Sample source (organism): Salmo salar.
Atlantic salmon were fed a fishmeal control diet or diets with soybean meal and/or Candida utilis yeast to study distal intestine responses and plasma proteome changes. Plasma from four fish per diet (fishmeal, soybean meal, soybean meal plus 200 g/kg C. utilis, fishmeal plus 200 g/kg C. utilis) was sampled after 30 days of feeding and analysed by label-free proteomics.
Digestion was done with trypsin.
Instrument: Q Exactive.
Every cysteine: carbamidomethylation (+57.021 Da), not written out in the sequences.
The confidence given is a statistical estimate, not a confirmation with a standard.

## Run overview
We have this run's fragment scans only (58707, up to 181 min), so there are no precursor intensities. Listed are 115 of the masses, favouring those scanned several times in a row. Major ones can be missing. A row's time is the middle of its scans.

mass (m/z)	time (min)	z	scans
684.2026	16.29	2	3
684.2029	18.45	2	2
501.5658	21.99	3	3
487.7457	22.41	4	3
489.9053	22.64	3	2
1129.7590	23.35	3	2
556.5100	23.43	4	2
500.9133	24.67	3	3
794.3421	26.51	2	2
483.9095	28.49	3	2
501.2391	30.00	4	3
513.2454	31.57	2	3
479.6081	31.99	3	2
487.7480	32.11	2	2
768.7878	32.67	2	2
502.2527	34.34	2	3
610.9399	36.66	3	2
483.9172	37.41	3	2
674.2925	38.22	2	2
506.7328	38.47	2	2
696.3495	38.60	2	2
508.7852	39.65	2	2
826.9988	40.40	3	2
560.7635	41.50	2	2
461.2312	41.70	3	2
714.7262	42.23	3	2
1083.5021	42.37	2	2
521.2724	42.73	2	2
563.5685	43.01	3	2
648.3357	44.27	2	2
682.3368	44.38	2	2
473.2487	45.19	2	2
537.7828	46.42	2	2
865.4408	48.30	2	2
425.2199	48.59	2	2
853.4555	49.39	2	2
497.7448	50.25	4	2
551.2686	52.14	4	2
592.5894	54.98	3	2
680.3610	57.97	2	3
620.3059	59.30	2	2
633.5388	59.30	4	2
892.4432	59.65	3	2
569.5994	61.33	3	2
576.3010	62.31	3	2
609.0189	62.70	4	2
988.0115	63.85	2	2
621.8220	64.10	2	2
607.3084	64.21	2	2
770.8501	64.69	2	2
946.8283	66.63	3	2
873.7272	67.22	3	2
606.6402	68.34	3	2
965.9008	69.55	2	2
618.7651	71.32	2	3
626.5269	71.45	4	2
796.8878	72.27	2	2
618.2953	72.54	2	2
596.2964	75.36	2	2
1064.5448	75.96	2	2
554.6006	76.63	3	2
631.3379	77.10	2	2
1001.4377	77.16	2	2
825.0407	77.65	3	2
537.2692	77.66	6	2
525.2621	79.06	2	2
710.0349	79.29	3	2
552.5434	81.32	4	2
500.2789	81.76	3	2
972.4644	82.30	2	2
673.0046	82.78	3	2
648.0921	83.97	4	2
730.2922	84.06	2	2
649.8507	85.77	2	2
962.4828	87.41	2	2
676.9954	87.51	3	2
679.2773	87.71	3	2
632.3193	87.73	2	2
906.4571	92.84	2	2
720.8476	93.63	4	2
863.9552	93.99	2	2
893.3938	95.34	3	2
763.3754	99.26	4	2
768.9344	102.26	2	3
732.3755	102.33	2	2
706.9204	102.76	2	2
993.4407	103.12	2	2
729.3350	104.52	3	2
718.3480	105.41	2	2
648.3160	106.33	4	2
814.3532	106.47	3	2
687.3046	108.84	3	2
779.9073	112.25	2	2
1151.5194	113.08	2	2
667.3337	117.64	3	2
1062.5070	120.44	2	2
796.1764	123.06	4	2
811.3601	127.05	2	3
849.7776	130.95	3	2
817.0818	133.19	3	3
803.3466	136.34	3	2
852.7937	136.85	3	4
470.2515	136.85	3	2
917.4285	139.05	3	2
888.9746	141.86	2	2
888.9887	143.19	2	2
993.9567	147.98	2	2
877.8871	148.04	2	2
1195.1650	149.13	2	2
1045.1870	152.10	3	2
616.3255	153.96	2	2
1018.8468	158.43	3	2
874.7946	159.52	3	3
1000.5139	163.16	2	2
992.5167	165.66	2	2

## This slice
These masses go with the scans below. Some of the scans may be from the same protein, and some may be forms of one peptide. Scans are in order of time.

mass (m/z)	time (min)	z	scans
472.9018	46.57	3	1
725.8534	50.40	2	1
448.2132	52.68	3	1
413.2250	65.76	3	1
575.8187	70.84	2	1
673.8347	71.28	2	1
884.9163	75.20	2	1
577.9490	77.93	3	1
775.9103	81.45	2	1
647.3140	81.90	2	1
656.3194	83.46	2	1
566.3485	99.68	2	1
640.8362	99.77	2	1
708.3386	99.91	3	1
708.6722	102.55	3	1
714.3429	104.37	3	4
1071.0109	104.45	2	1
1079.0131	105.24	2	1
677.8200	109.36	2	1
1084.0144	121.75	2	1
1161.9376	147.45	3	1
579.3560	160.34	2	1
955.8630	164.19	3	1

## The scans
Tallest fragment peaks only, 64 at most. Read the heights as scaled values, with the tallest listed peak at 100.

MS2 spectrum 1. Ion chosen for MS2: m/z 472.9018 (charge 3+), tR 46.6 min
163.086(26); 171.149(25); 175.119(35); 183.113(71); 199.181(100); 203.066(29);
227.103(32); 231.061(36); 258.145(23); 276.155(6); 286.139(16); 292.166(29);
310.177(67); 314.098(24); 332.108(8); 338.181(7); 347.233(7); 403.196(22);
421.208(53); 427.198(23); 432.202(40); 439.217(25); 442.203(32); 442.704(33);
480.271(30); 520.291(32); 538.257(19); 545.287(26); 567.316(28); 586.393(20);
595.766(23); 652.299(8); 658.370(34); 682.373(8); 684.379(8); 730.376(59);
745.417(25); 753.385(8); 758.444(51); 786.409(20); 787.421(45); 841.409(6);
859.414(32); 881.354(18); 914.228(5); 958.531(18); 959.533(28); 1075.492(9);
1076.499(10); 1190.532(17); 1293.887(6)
Ions assigned: 310.177 (y2) | 439.217 (y3) | 567.316 (y4) | 730.376 (y5) | 859.414 (y6) | 1075.492 (y8) | 538.257 (y8²⁺) | 1190.532 (y9) | 595.766 (y9²⁺) | 652.299 (y10²⁺) | 292.166 (y2-H2O) | 421.208 (y3-H2O) | 841.409 (y6-H2O) | 199.181 (a2) | 314.098 (DDT-H2O internal) | 332.108 (DDT internal) | 1076.499 (y8 iso1)
Sequence: LLDDTEYKEYK
P(correct): 0.99
Source protein: Apolipoprotein A-I isoform X1 (LOC100136573, A0A1S3NQ06)

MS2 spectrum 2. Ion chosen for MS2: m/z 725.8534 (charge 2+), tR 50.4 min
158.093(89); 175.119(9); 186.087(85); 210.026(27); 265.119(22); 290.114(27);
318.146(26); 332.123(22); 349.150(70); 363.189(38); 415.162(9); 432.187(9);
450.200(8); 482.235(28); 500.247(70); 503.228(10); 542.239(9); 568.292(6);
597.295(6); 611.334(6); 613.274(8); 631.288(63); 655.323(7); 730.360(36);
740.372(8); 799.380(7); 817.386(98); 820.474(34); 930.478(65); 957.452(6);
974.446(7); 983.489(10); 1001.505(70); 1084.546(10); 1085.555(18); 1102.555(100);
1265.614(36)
Ions assigned: 363.189 (y3) | 500.247 (y4) | 631.288 (y5) | 730.360 (y6) | 817.386 (y7) | 930.478 (y8) | 1001.505 (y9) | 1102.555 (y10) | 1265.614 (y11) | 186.087 (b2) | 349.150 (b3) | 450.200 (b4) | 482.235 (y4-H2O) | 613.274 (y5-H2O) | 799.380 (y7-H2O) | 983.489 (y9-H2O) | 1084.546 (y10-H2O) | 332.123 (b3-NH3) | 432.187 (b4-H2O) | 503.228 (b5-H2O) | 158.093 (a2) | 265.119 (YT internal)
Sequence: NAYTALSVMHSEK
P(correct): 0.99
Source protein: Hemoglobin subunit beta (hbb, Q91473) (or a close relative)

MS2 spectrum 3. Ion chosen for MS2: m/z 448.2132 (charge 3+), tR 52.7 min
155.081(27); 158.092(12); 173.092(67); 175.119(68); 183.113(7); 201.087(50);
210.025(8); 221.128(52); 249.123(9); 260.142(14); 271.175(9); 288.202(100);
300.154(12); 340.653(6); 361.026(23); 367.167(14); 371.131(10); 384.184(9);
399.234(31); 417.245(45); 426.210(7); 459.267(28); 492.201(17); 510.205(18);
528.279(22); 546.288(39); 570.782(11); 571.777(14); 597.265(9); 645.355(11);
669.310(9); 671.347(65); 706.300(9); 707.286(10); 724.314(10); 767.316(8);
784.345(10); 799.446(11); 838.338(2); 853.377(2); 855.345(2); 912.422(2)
Ions assigned: 175.119 (y1) | 288.202 (y2) | 417.245 (y3) | 546.288 (y4) | 645.355 (y5) | 784.345 (y6) | 571.777 (y9²⁺) | 201.087 (b2) | 300.154 (b3) | 158.092 (y1-NH3) | 271.175 (y2-NH3) | 399.234 (y3-H2O) | 528.279 (y4-H2O) | 767.316 (y6-NH3) | 173.092 (a2) | 260.142 (MK internal)
Sequence: AEVMKDVEELR, carrying an aluminium ion in place of three protons (+23.958 Da) at an undetermined site
P(correct): 0.90
Source protein: Apolipoprotein A-I isoform X1 (LOC100136573, A0A1S3NQ06)

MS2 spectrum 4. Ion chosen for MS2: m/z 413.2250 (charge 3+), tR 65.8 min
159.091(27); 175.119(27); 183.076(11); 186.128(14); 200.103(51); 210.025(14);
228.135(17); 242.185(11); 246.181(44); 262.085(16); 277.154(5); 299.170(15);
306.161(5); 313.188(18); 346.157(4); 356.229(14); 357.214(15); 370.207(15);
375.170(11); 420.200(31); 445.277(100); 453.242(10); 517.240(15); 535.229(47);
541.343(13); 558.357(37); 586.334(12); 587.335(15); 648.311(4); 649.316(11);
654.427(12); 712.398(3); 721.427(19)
Ions assigned: 246.181 (y2) | 445.277 (y4) | 558.357 (y5) | 721.427 (y6) | 370.207 (b4) | 517.240 (b5) | 356.229 (y3-H2O) | 357.214 (y3-NH3) | 453.242 (b5-CH4SO) | 299.170 (ALN internal) | 313.188 (IAQ internal) | 375.170 (LNM[+15.9949] internal)
Sequence: AALNM[+15.9949]YIAQVK
P(correct): 0.99
Source protein: Apolipoprotein A-I isoform X1 (LOC100136573, A0A1S3NQ06)
Likely interfering peptide: KLTGWLDNMR (3+, m/z 411.89): 175.119 (y1) | 242.185 (b2) | 306.161 (y2) | 420.200 (y3) | 535.229 (y4) | 586.334 (b5) | 648.311 (y5)

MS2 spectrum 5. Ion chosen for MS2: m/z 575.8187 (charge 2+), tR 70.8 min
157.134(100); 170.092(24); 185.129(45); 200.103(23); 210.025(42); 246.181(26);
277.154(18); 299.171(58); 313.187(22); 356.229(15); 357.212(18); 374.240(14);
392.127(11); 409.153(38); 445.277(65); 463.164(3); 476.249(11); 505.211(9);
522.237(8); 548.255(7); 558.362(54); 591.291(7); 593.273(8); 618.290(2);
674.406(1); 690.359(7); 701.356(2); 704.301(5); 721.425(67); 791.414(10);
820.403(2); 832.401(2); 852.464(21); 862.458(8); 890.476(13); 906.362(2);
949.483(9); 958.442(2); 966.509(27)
Compared with scan 4, this peptide measures about 87.03 Da lighter. Recurring here: that scan's y2, y4, y5 and y6.
Ions assigned: 246.181 (y2) | 374.240 (y3) | 445.277 (y4) | 558.362 (y5) | 721.425 (y6) | 852.464 (y7) | 966.509 (y8) | 185.129 (b2) | 299.171 (b3) | 593.273 (b5) | 356.229 (y3-H2O) | 357.212 (y3-NH3) | 949.483 (y8-NH3) | 157.134 (a2) | 200.103 (AQ internal) | 277.154 (YI internal) | 313.187 (IAQ internal) | 409.153 (NMY internal) | 476.249 (YIAQ internal) | 522.237 (LNMY internal)
Sequence: ALNMYIAQVK
P(correct): 0.99
Source protein: Apolipoprotein A-I isoform X1 (LOC100136573, A0A1S3NQ06)

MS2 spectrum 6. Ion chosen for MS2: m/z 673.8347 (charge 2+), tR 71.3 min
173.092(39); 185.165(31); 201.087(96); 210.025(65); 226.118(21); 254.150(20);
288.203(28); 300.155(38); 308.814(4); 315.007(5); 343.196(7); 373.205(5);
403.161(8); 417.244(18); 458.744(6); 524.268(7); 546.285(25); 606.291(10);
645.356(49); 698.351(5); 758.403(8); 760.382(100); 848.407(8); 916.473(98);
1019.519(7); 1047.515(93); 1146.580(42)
Relative to scan 3, this peptide measures about 4.04 Da heavier. Shared peaks include scan 3's b2, b3, y2, y3, y4 and y5.
Ions assigned: 288.203 (y2) | 417.244 (y3) | 546.285 (y4) | 645.356 (y5) | 760.382 (y6) | 916.473 (y7) | 458.744 (y7²⁺) | 1047.515 (y8) | 1146.580 (y9) | 201.087 (b2) | 300.155 (b3) | 173.092 (a2) | 403.161 (MK[+27.9949]D internal)
Sequence: AEVMK[+27.9949]DVEELR
P(correct): 0.90
Source protein: Apolipoprotein A-I isoform X1 (LOC100136573, A0A1S3NQ06)

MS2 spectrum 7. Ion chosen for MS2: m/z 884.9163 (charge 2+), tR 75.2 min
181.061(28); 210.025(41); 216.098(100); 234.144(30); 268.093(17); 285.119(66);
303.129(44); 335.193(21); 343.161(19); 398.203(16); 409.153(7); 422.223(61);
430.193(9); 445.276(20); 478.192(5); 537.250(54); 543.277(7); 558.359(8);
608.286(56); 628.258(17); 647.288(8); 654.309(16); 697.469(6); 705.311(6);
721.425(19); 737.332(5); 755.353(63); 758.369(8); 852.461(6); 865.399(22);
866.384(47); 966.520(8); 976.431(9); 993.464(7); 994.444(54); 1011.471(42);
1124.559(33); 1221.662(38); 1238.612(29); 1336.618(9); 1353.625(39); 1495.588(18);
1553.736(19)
Ions assigned: 234.144 (y2) | 335.193 (y3) | 422.223 (y4) | 537.250 (y5) | 608.286 (y6) | 755.353 (y7) | 1011.471 (y9) | 1124.559 (y10) | 1353.625 (y12) | 1553.736 (y14) | 216.098 (b2) | 303.129 (b3) | 758.369 (b7) | 865.399 (y8-H2O) | 866.384 (y8-NH3) | 993.464 (y9-H2O) | 994.444 (y9-NH3) | 285.119 (b3-H2O) | 398.203 (b4-H2O) | 628.258 (b6-NH3) | 343.161 (LDN internal) | 430.193 (SLDN internal)
Sequence: SQSLDNLQQFADSTSK
P(correct): 0.99
Source protein: Apolipoprotein A-I isoform X1 (LOC100136573, A0A1S3NQ06)

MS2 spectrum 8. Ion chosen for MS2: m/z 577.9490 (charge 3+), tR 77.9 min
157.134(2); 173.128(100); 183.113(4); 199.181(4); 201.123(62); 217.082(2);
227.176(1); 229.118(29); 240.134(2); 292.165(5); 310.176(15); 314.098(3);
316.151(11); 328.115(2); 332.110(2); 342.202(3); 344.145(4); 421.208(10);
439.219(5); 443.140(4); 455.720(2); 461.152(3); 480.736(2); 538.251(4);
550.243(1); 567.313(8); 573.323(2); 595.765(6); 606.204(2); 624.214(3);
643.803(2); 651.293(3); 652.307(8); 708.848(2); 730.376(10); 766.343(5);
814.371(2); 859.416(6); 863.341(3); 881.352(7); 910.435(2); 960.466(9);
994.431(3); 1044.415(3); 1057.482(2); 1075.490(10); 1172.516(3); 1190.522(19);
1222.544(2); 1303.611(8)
Relative to scan 1, this peptide measures about 315.14 Da heavier. The peaks in common include that scan's y4, y5, y6, y8, y8²⁺, y9, y9²⁺ and y10²⁺.
Ions assigned: 310.176 (y2) | 439.219 (y3) | 567.313 (y4) | 730.376 (y5) | 859.416 (y6) | 960.466 (y7) | 480.736 (y7²⁺) | 1075.490 (y8) | 538.251 (y8²⁺) | 1190.522 (y9) | 595.765 (y9²⁺) | 1303.611 (y10) | 652.307 (y10²⁺) | 708.848 (y11²⁺) | 201.123 (b2) | 316.151 (b3) | 292.165 (y2-H2O) | 421.208 (y3-H2O) | 1057.482 (y8-H2O) | 1172.516 (y9-H2O) | 183.113 (b2-H2O) | 173.128 (a2) | 199.181 (LL-CO internal) | 217.082 (DT internal) | 227.176 (LL internal) | 229.118 (ID internal) | 314.098 (DDT-H2O internal) | 332.110 (DDT internal) | 342.202 (IDL internal) | 344.145 (LDD internal) | 461.152 (DDTE internal)
Sequence: SIDLLDDTEYKEYK
P(correct): 0.99
Source protein: Apolipoprotein A-I isoform X1 (LOC100136573, A0A1S3NQ06)

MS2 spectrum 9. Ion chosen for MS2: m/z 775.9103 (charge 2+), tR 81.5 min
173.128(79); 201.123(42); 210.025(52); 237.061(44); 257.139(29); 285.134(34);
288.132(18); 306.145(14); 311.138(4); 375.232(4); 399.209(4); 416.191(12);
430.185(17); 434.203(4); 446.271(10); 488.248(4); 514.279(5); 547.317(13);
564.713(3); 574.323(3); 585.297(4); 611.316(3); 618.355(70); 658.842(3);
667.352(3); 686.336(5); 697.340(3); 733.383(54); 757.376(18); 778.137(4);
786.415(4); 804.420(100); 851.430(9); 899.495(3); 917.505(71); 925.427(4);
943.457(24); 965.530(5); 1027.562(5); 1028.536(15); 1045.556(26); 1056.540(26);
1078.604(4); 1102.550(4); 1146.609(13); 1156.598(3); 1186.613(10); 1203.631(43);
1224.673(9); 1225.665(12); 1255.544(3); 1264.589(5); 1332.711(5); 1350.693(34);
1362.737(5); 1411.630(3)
Ions assigned: 375.232 (y3) | 446.271 (y4) | 547.317 (y5) | 618.355 (y6) | 733.383 (y7) | 804.420 (y8) | 917.505 (y9) | 1045.556 (y10) | 1146.609 (y11) | 1203.631 (y12) | 1350.693 (y13) | 201.123 (b2) | 786.415 (y8-H2O) | 899.495 (y9-H2O) | 1028.536 (y10-NH3) | 514.279 (y10-H2O²⁺) | 1186.613 (y12-NH3) | 488.248 (b5-H2O) | 173.128 (a2) | 288.132 (FGT-H2O internal) | 306.145 (FGT internal) | 434.203 (FGTQ internal)
Sequence: TVFGTQLADATATVR
P(correct): 0.99
Source protein: Apolipoprotein A-I isoform X1 (LOC100136573, A0A1S3NQ06)

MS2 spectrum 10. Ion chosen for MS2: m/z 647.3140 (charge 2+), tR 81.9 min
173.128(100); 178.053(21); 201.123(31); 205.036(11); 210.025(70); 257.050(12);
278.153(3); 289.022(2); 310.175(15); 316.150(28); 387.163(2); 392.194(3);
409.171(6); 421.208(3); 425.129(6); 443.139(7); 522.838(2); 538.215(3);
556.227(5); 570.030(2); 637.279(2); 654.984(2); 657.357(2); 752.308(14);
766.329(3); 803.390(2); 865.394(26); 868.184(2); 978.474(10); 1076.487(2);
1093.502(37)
Ions assigned: 310.175 (y2) | 637.279 (y5) | 752.308 (y6) | 865.394 (y7) | 978.474 (y8) | 1093.502 (y9) | 201.123 (b2) | 316.150 (b3) | 421.208 (y3-H2O) | 173.128 (a2) | 443.139 (DD[-18.0106]TE internal)
Sequence: SIDLLDD[-18.0106]TEYK
P(correct): 0.35
Alternative assignments: SIDLLDDTE[-18.0106]YK (0.30); SIDLLDDT[-18.0106]EYK (0.10); SIDLLD[-18.0106]DTEYK (0.10)
Positional isomers that this scan does not fully resolve.
Source protein: Apolipoprotein A-I isoform X1 (LOC100136573, A0A1S3NQ06)

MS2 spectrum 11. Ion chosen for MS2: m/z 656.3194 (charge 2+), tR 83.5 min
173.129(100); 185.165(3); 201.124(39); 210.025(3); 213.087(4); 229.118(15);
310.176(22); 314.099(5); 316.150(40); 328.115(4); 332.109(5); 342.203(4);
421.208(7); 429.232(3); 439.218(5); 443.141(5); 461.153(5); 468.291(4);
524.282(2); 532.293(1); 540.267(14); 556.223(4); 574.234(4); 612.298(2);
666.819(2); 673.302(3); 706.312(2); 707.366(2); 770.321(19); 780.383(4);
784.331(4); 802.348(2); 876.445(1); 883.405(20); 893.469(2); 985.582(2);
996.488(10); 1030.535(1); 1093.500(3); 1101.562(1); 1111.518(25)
Against scan 8, this peptide measures about 420.20 Da lighter. Recurring here: scan 8's b2, b3, y2 and y3. Moved by the same mass: scan 8's y7 to 540.267 (y4 here), y9 to 770.321 (y6 here), y10 to 883.405 (y7 here).
Ions assigned: 310.176 (y2) | 439.218 (y3) | 540.267 (y4) | 770.321 (y6) | 883.405 (y7) | 996.488 (y8) | 1111.518 (y9) | 201.124 (b2) | 316.150 (b3) | 429.232 (b4) | 421.208 (y3-H2O) | 1093.500 (y9-H2O) | 173.129 (a2) | 229.118 (ID internal) | 314.099 (DDT-H2O internal) | 332.109 (DDT internal) | 342.203 (IDL internal) | 461.153 (DDTE internal)
Sequence: SIDLLDDTEYK
P(correct): 0.99
Source protein: Apolipoprotein A-I isoform X1 (LOC100136573, A0A1S3NQ06)

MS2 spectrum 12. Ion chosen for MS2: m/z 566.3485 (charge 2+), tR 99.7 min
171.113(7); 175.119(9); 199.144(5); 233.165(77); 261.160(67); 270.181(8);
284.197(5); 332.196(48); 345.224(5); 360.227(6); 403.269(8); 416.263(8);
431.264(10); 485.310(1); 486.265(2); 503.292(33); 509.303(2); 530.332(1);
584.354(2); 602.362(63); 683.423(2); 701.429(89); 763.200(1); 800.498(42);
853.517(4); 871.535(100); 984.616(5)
Ions assigned: 175.119 (y1) | 345.224 (y3) | 416.263 (y4) | 503.292 (y5) | 602.362 (y6) | 701.429 (y7) | 800.498 (y8) | 871.535 (y9) | 984.616 (y10) | 261.160 (b2) | 332.196 (b3) | 431.264 (b4) | 530.332 (b5) | 486.265 (y5-NH3) | 584.354 (y6-H2O) | 683.423 (y7-H2O) | 853.517 (y9-H2O) | 233.165 (a2) | 403.269 (a4) | 171.113 (AV internal) | 199.144 (VV internal) | 270.181 (AVV internal) | 284.197 (LAV internal)
Sequence: FLAVVVSALGR
P(correct): 0.99
Source protein: Hemoglobin subunit beta (hbb, Q91473) (or a close relative)

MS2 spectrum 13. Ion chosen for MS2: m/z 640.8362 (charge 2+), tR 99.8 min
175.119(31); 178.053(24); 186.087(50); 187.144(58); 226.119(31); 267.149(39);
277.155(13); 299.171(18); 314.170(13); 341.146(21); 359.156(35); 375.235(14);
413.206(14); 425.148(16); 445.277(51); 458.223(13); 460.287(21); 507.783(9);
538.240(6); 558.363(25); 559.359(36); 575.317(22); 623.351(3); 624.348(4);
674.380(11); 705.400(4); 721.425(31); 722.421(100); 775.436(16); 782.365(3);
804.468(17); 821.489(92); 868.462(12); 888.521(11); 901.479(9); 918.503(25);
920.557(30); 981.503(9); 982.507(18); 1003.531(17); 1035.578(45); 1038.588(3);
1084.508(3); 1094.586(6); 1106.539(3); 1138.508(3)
Against scan 4, this peptide measures about 43.00 Da heavier. Recurring here: that scan's y4, y5 and y6.
Ions assigned: 445.277 (y4) | 558.363 (y5) | 721.425 (y6) | 868.462 (y7) | 982.507 (y8) | 186.087 (b2) | 299.171 (b3) | 918.503 (y8-CH4SO) | 425.148 (NM[+15.9949]Y internal)
Sequence: [+43.0058]-AALNM[+15.9949]YIAQVK
P(correct): 0.85
Alternative assignments: something else (0.15)
Source protein: Apolipoprotein A-I isoform X1 (LOC100136573, A0A1S3NQ06)

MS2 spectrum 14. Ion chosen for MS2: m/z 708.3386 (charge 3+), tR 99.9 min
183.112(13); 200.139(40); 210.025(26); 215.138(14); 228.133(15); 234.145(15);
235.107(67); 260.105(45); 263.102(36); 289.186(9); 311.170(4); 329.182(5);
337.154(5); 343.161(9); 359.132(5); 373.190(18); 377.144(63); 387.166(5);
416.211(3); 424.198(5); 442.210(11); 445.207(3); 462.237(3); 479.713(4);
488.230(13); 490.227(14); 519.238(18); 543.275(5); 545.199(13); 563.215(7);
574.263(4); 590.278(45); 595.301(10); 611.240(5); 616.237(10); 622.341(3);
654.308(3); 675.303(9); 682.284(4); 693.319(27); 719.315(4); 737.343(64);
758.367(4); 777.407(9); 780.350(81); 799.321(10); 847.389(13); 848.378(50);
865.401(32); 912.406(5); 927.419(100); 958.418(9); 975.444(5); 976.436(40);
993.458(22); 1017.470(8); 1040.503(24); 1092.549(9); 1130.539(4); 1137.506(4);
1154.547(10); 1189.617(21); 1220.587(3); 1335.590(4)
Ions assigned: 234.145 (y2) | 519.238 (y5) | 590.278 (y6) | 737.343 (y7) | 865.401 (y8) | 993.458 (y9) | 1220.587 (y11) | 260.105 (b2) | 373.190 (b3) | 675.303 (b6) | 1017.470 (b9) | 1130.539 (b10) | 847.389 (y8-H2O) | 848.378 (y8-NH3) | 424.198 (y8-H2O²⁺) | 975.444 (y9-H2O) | 976.436 (y9-NH3) | 488.230 (y9-H2O²⁺) | 442.210 (b4-H2O) | 311.170 (QLS-H2O internal) | 329.182 (QLS internal) | 343.161 (LDN internal) | 416.211 (LSQS internal)
Sequence: MQLSQSLDNLQQFAD[-18.0106]STSK
P(correct): 0.60
Alternative assignments: MQLSQSLDNLQQFADST[-18.0106]SK (0.15); MQLSQSLDNLQQFADS[-18.0106]TSK (0.10)
Positional isomers that this scan does not fully resolve.
Source protein: Apolipoprotein A-I isoform X1 (LOC100136573, A0A1S3NQ06)

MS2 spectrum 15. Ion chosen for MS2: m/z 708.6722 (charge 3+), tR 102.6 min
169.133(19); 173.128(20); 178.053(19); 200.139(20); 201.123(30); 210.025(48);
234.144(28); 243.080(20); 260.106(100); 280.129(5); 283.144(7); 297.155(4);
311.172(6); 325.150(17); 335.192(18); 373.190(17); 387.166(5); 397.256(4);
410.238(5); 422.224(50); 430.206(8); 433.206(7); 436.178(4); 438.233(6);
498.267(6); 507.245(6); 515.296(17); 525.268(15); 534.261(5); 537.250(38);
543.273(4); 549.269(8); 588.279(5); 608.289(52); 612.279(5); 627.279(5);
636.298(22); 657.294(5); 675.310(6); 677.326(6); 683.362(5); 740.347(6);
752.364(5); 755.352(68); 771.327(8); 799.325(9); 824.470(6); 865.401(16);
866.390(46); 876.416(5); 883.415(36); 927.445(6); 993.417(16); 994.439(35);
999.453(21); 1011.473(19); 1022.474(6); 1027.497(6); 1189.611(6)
Ions assigned: nothing assigned
Sequence: not identified

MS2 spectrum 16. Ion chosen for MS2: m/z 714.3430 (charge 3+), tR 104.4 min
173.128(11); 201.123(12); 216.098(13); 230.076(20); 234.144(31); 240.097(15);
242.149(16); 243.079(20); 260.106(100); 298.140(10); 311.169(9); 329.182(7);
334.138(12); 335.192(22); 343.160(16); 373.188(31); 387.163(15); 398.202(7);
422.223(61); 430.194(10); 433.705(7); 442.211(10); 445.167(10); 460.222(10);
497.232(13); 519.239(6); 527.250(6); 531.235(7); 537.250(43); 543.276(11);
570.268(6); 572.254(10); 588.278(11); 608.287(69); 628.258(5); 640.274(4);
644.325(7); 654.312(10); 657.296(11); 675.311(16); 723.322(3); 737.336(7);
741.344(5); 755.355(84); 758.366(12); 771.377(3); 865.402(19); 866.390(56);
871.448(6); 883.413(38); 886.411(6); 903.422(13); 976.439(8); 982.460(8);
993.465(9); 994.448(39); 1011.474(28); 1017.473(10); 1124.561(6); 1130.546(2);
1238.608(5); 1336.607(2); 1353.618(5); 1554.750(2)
Relative to scan 7, the neutral mass is about 372.19 Da heavier. The peaks in common include scan 7's y3, y4, y5, y6, y7, y9, y10 and y12. Moved by the same mass: that scan's b2 to 588.278 (b5 here), b3 to 675.311 (b6 here), b7 to 1130.546 (b10 here).
Ions assigned: 234.144 (y2) | 335.192 (y3) | 422.223 (y4) | 537.250 (y5) | 608.287 (y6) | 755.355 (y7) | 883.413 (y8) | 442.211 (y8²⁺) | 1011.474 (y9) | 1124.561 (y10) | 1238.608 (y11) | 1353.618 (y12) | 260.106 (b2) | 373.188 (b3) | 460.222 (b4) | 588.278 (b5) | 675.311 (b6) | 903.422 (b8) | 1017.473 (b9) | 1130.546 (b10) | 519.239 (y5-H2O) | 865.402 (y8-H2O) | 866.390 (y8-NH3) | 993.465 (y9-H2O) | 994.448 (y9-NH3) | 497.232 (y9-H2O²⁺) | 1336.607 (y12-NH3) | 243.079 (b2-NH3) | 570.268 (b5-H2O) | 657.296 (b6-H2O) | 173.128 (LS-CO internal) | 201.123 (LS internal) | 216.098 (SQ internal) | 230.076 (DN internal) | 242.149 (QL internal) | 311.169 (QLS-H2O internal) | 329.182 (QLS internal) | 334.138 (FAD internal) | 343.160 (LDN internal) | 430.194 (SLDN internal)
Sequence: MQLSQSLDNLQQFADSTSK
P(correct): 0.99
Source protein: Apolipoprotein A-I isoform X1 (LOC100136573, A0A1S3NQ06)

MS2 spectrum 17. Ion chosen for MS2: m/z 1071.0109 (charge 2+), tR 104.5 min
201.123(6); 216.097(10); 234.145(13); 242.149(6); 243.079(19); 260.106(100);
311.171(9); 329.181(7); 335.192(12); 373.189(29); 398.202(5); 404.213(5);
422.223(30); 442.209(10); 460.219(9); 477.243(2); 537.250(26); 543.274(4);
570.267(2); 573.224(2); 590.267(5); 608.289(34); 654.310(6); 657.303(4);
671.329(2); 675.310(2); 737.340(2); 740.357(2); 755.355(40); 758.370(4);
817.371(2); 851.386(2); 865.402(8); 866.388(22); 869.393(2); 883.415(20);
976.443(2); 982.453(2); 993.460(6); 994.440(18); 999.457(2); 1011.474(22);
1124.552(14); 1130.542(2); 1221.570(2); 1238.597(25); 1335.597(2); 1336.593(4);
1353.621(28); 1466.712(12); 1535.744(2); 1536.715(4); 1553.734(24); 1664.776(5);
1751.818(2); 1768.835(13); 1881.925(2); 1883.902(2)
Same neutral mass as scan 16, at another charge and at about the same time. Recurring here: scan 16's y5, y6, y7, y8, y9, y10, y11 and y12.
Ions assigned: 234.145 (y2) | 335.192 (y3) | 422.223 (y4) | 537.250 (y5) | 608.289 (y6) | 755.355 (y7) | 883.415 (y8) | 1011.474 (y9) | 1124.552 (y10) | 1238.597 (y11) | 1353.621 (y12) | 1466.712 (y13) | 1553.734 (y14) | 1768.835 (y16) | 1881.925 (y17) | 260.106 (b2) | 373.189 (b3) | 460.219 (b4) | 675.310 (b6) | 1130.542 (b10) | 404.213 (y4-H2O) | 737.340 (y7-H2O) | 865.402 (y8-H2O) | 866.388 (y8-NH3) | 993.460 (y9-H2O) | 994.440 (y9-NH3) | 1221.570 (y11-NH3) | 1335.597 (y12-H2O) | 1336.593 (y12-NH3) | 1535.744 (y14-H2O) | 1536.715 (y14-NH3) | 1664.776 (y15-NH3) | 1751.818 (y16-NH3) | 243.079 (b2-NH3) | 442.209 (b4-H2O) | 570.267 (b5-H2O) | 657.303 (b6-H2O) | 999.457 (b9-H2O) | 201.123 (LS internal) | 216.097 (SQ internal) | 242.149 (QL internal) | 311.171 (QLS-H2O internal) | 329.181 (QLS internal)
Sequence: MQLSQSLDNLQQFADSTSK
P(correct): 0.99
Source protein: Apolipoprotein A-I isoform X1 (LOC100136573, A0A1S3NQ06)

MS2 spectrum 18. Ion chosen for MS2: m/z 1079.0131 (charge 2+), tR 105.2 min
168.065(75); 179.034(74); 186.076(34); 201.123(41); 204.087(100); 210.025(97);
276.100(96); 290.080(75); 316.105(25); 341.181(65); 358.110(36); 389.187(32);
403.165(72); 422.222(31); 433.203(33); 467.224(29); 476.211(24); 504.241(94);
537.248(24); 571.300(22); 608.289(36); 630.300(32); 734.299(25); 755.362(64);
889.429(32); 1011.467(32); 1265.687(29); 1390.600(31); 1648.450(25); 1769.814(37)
Relative to scan 17, the neutral mass is about 16.00 Da heavier. The peaks in common include that scan's y4, y5, y6, y7 and y9. Moved by the same mass: scan 17's b3 to 389.187.
Ions assigned: 422.222 (y4) | 537.248 (y5) | 608.289 (y6) | 755.362 (y7) | 1011.467 (y9) | 276.100 (b2) | 389.187 (b3) | 476.211 (b4)
Sequence: M[+15.9949]QLSQSLDNLQQFADSTSK
P(correct): 0.90
Source protein: Apolipoprotein A-I isoform X1 (LOC100136573, A0A1S3NQ06)

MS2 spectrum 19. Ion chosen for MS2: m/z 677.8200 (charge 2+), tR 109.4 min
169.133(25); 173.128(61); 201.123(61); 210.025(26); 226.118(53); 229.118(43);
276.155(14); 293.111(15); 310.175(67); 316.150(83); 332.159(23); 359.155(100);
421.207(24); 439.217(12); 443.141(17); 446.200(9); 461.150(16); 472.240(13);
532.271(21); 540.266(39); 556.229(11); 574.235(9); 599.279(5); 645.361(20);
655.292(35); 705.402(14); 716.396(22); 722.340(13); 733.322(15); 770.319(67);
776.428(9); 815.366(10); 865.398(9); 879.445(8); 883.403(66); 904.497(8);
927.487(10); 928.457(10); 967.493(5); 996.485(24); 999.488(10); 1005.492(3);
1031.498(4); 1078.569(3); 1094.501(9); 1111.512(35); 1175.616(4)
Against scan 11, the neutral mass is about 43.00 Da heavier. Recurring here: that scan's y2, y3, y4, y6, y7, y8 and y9. Moved by the same mass: scan 11's b3 to 359.155, b4 to 472.240.
Ions assigned: 310.175 (y2) | 439.217 (y3) | 540.266 (y4) | 655.292 (y5) | 770.319 (y6) | 883.403 (y7) | 996.485 (y8) | 1111.512 (y9) | 359.155 (b3) | 472.240 (b4) | 421.207 (y3-H2O) | 865.398 (y7-H2O) | 226.118 (b2-H2O) | 201.123 (ID-CO internal) | 229.118 (ID internal) | 293.111 (EY internal) | 461.150 (DDTE internal)
Sequence: [+43.0058]-SIDLLDDTEYK
P(correct): 0.90
Source protein: Apolipoprotein A-I isoform X1 (LOC100136573, A0A1S3NQ06)

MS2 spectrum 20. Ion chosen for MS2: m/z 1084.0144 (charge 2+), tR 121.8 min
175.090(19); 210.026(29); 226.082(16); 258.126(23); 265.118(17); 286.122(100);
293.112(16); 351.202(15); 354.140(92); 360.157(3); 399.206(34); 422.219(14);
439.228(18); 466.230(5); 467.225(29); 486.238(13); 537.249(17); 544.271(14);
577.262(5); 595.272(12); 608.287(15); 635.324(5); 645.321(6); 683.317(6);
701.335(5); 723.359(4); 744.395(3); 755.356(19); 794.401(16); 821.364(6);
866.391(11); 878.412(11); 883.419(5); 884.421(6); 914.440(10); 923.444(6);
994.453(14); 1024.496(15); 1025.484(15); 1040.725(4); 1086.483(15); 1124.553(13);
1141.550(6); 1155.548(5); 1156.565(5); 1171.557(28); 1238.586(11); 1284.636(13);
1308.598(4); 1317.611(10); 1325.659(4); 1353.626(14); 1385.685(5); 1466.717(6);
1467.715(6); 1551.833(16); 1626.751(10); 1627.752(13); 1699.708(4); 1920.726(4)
Compared with scan 17, the neutral mass is about 26.01 Da heavier. The peaks in common include that scan's y5, y6, y7, y8, y10, y11, y12 and y13. Moved by the same mass: scan 17's b3 to 399.206, b4 to 486.238, b10 to 1156.565.
Ions assigned: 422.219 (y4) | 537.249 (y5) | 608.287 (y6) | 755.356 (y7) | 883.419 (y8) | 1124.553 (y10) | 1238.586 (y11) | 1353.626 (y12) | 1466.717 (y13) | 286.122 (b2) | 399.206 (b3) | 486.238 (b4) | 701.335 (b6) | 1156.565 (b10) | 1284.636 (b11) | 866.391 (y8-NH3) | 994.453 (y9-NH3) | 683.317 (b6-H2O) | 1025.484 (b9-H2O) | 258.126 (a2) | 884.421 (y8 iso1) | 1467.715 (y13 iso1)
Sequence: [+26.0157]-MQLSQSLDNLQQFADSTSK
P(correct): 0.90
Source protein: Apolipoprotein A-I isoform X1 (LOC100136573, A0A1S3NQ06)

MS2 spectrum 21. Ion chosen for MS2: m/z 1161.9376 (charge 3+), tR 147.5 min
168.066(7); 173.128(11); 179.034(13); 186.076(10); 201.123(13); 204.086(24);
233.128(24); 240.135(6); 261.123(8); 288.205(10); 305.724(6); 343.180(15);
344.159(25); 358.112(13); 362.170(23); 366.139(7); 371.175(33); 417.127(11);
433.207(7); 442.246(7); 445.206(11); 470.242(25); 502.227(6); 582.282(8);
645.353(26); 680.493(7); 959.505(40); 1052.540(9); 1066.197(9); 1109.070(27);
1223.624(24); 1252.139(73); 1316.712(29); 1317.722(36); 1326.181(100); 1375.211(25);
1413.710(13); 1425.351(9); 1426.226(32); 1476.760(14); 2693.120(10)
Ions assigned: 288.205 (y2) | 645.353 (y5) | 959.505 (y17²⁺) | 1052.540 (y19²⁺) | 1109.070 (y20²⁺) | 1223.624 (y22²⁺) | 1252.139 (y23²⁺) | 1375.211 (y25²⁺) | 201.123 (b2) | 173.128 (a2) | 344.159 (PYT-H2O internal) | 362.170 (PYT internal) | 433.207 (APYT internal)
Sequence: SLAPYTTVFGTQLADATATVRAEVMKDVEELR via the M+1 peak
P(correct): 0.90
Source protein: Apolipoprotein A-I isoform X1 (LOC100136573, A0A1S3NQ06)

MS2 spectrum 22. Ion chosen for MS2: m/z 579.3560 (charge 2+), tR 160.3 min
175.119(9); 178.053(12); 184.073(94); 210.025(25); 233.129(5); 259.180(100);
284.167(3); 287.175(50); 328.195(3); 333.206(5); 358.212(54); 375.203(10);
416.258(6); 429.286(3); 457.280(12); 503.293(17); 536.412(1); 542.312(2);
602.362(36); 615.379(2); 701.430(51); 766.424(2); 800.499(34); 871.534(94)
Against scan 12, this peptide measures about 26.02 Da heavier. Shared peaks include scan 12's y1, y4, y5, y6, y7, y8 and y9. Moved by the same mass: that scan's b2 to 287.175, b3 to 358.212, b4 to 457.280.
Ions assigned: 175.119 (y1) | 416.258 (y4) | 503.293 (y5) | 602.362 (y6) | 701.430 (y7) | 800.499 (y8) | 871.534 (y9) | 287.175 (b2) | 358.212 (b3) | 457.280 (b4) | 328.195 (y3-NH3) | 259.180 (a2) | 429.286 (a4)
Sequence: [+26.0157]-FLAVVVSALGR
P(correct): 0.80
Alternative assignments: something else (0.20)
Source protein: Hemoglobin subunit beta (hbb, Q91473) (or a close relative), if the peptide is right

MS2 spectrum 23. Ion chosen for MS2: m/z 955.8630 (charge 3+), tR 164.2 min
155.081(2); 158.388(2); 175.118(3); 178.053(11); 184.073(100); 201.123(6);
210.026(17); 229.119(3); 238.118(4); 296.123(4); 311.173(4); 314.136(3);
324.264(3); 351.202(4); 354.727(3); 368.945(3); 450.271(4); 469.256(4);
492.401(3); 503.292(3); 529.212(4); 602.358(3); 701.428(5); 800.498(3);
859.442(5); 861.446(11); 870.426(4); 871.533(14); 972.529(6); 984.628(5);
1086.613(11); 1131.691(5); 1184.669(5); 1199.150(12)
Ions assigned: 175.118 (y1) | 503.292 (y5) | 602.358 (y6) | 701.428 (y7) | 800.498 (y8) | 871.533 (y9) | 984.628 (y10) | 1131.691 (y11) | 351.202 (b4-H2O) | 450.271 (b5-H2O) | 870.426 (b9-H2O)
Sequence: LGPTVFSADIQEAFQKFLAVVVSALGR via the M+2 peak
P(correct): 0.65
Alternative assignments: LGPTVFSADIQEAFQ[+0.9840]KFLAVVVSALGR via the M+1 peak (0.10); LGPTVFSADIQ[+0.9840]EAFQKFLAVVVSALGR via the M+1 peak (0.10)
A deamidated peptide is hard to tell from a heavier isotope of the unmodified one.
Source protein: Hemoglobin subunit beta (hbb, Q91473) (or a close relative)

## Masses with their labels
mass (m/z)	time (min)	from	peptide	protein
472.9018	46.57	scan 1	LLDDTEYKEYK	Apolipoprotein A-I isoform X1 (A0A1S3NQ06)
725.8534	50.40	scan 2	NAYTALSVMHSEK	hbb (or a close relative)
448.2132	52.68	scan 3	AEVMKDVEELR and an aluminium ion in place of three protons (+23.958 Da), position not fixed by the fragments	Apolipoprotein A-I isoform X1 (A0A1S3NQ06)
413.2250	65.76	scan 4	AALNM[+15.9949]YIAQVK	Apolipoprotein A-I isoform X1 (A0A1S3NQ06)
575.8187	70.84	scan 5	ALNMYIAQVK	Apolipoprotein A-I isoform X1 (A0A1S3NQ06)
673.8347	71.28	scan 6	AEVMK[+27.9949]DVEELR	Apolipoprotein A-I isoform X1 (A0A1S3NQ06)
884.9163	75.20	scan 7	SQSLDNLQQFADSTSK	Apolipoprotein A-I isoform X1 (A0A1S3NQ06)
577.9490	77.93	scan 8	SIDLLDDTEYKEYK	Apolipoprotein A-I isoform X1 (A0A1S3NQ06)
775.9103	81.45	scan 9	TVFGTQLADATATVR	Apolipoprotein A-I isoform X1 (A0A1S3NQ06)
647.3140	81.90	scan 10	SIDLLDD[-18.0106]TEYK (site uncertain)	Apolipoprotein A-I isoform X1 (A0A1S3NQ06)
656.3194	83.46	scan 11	SIDLLDDTEYK	Apolipoprotein A-I isoform X1 (A0A1S3NQ06)
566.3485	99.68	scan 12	FLAVVVSALGR	hbb (or a close relative)
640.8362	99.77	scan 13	[+43.0058]-AALNM[+15.9949]YIAQVK	Apolipoprotein A-I isoform X1 (A0A1S3NQ06)
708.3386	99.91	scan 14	MQLSQSLDNLQQFAD[-18.0106]STSK (site uncertain)	Apolipoprotein A-I isoform X1 (A0A1S3NQ06)
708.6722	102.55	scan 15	unknown	-
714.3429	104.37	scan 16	MQLSQSLDNLQQFADSTSK	Apolipoprotein A-I isoform X1 (A0A1S3NQ06)
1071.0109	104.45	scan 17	MQLSQSLDNLQQFADSTSK	Apolipoprotein A-I isoform X1 (A0A1S3NQ06)
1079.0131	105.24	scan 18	M[+15.9949]QLSQSLDNLQQFADSTSK	Apolipoprotein A-I isoform X1 (A0A1S3NQ06)
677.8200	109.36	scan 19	[+43.0058]-SIDLLDDTEYK	Apolipoprotein A-I isoform X1 (A0A1S3NQ06)
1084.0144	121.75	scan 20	[+26.0157]-MQLSQSLDNLQQFADSTSK	Apolipoprotein A-I isoform X1 (A0A1S3NQ06)
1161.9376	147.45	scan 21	SLAPYTTVFGTQLADATATVRAEVMKDVEELR via the M+1 peak	Apolipoprotein A-I isoform X1 (A0A1S3NQ06)
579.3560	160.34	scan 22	[+26.0157]-FLAVVVSALGR (uncertain)	hbb (or a close relative), if the peptide is right
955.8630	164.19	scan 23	LGPTVFSADIQEAFQKFLAVVVSALGR via the M+2 peak (uncertain)	hbb (or a close relative)

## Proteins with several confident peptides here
- Scans 1, 3, 4, 5, 6, 7, 8, 9, 10, 11, 13, 14, 16, 17, 18, 19, 20 and 21: 10 peptides of Apolipoprotein A-I isoform X1 (LOC100136573, A0A1S3NQ06). These scans cover residues 34-44 and 50-114 of its 262 residues.
- Scans 2, 12 and 23: 3 peptides of Hemoglobin subunit beta (hbb, Q91473). These scans cover residues 84-96 and 119-145 of its 148 residues. Scan 22 may belong here too.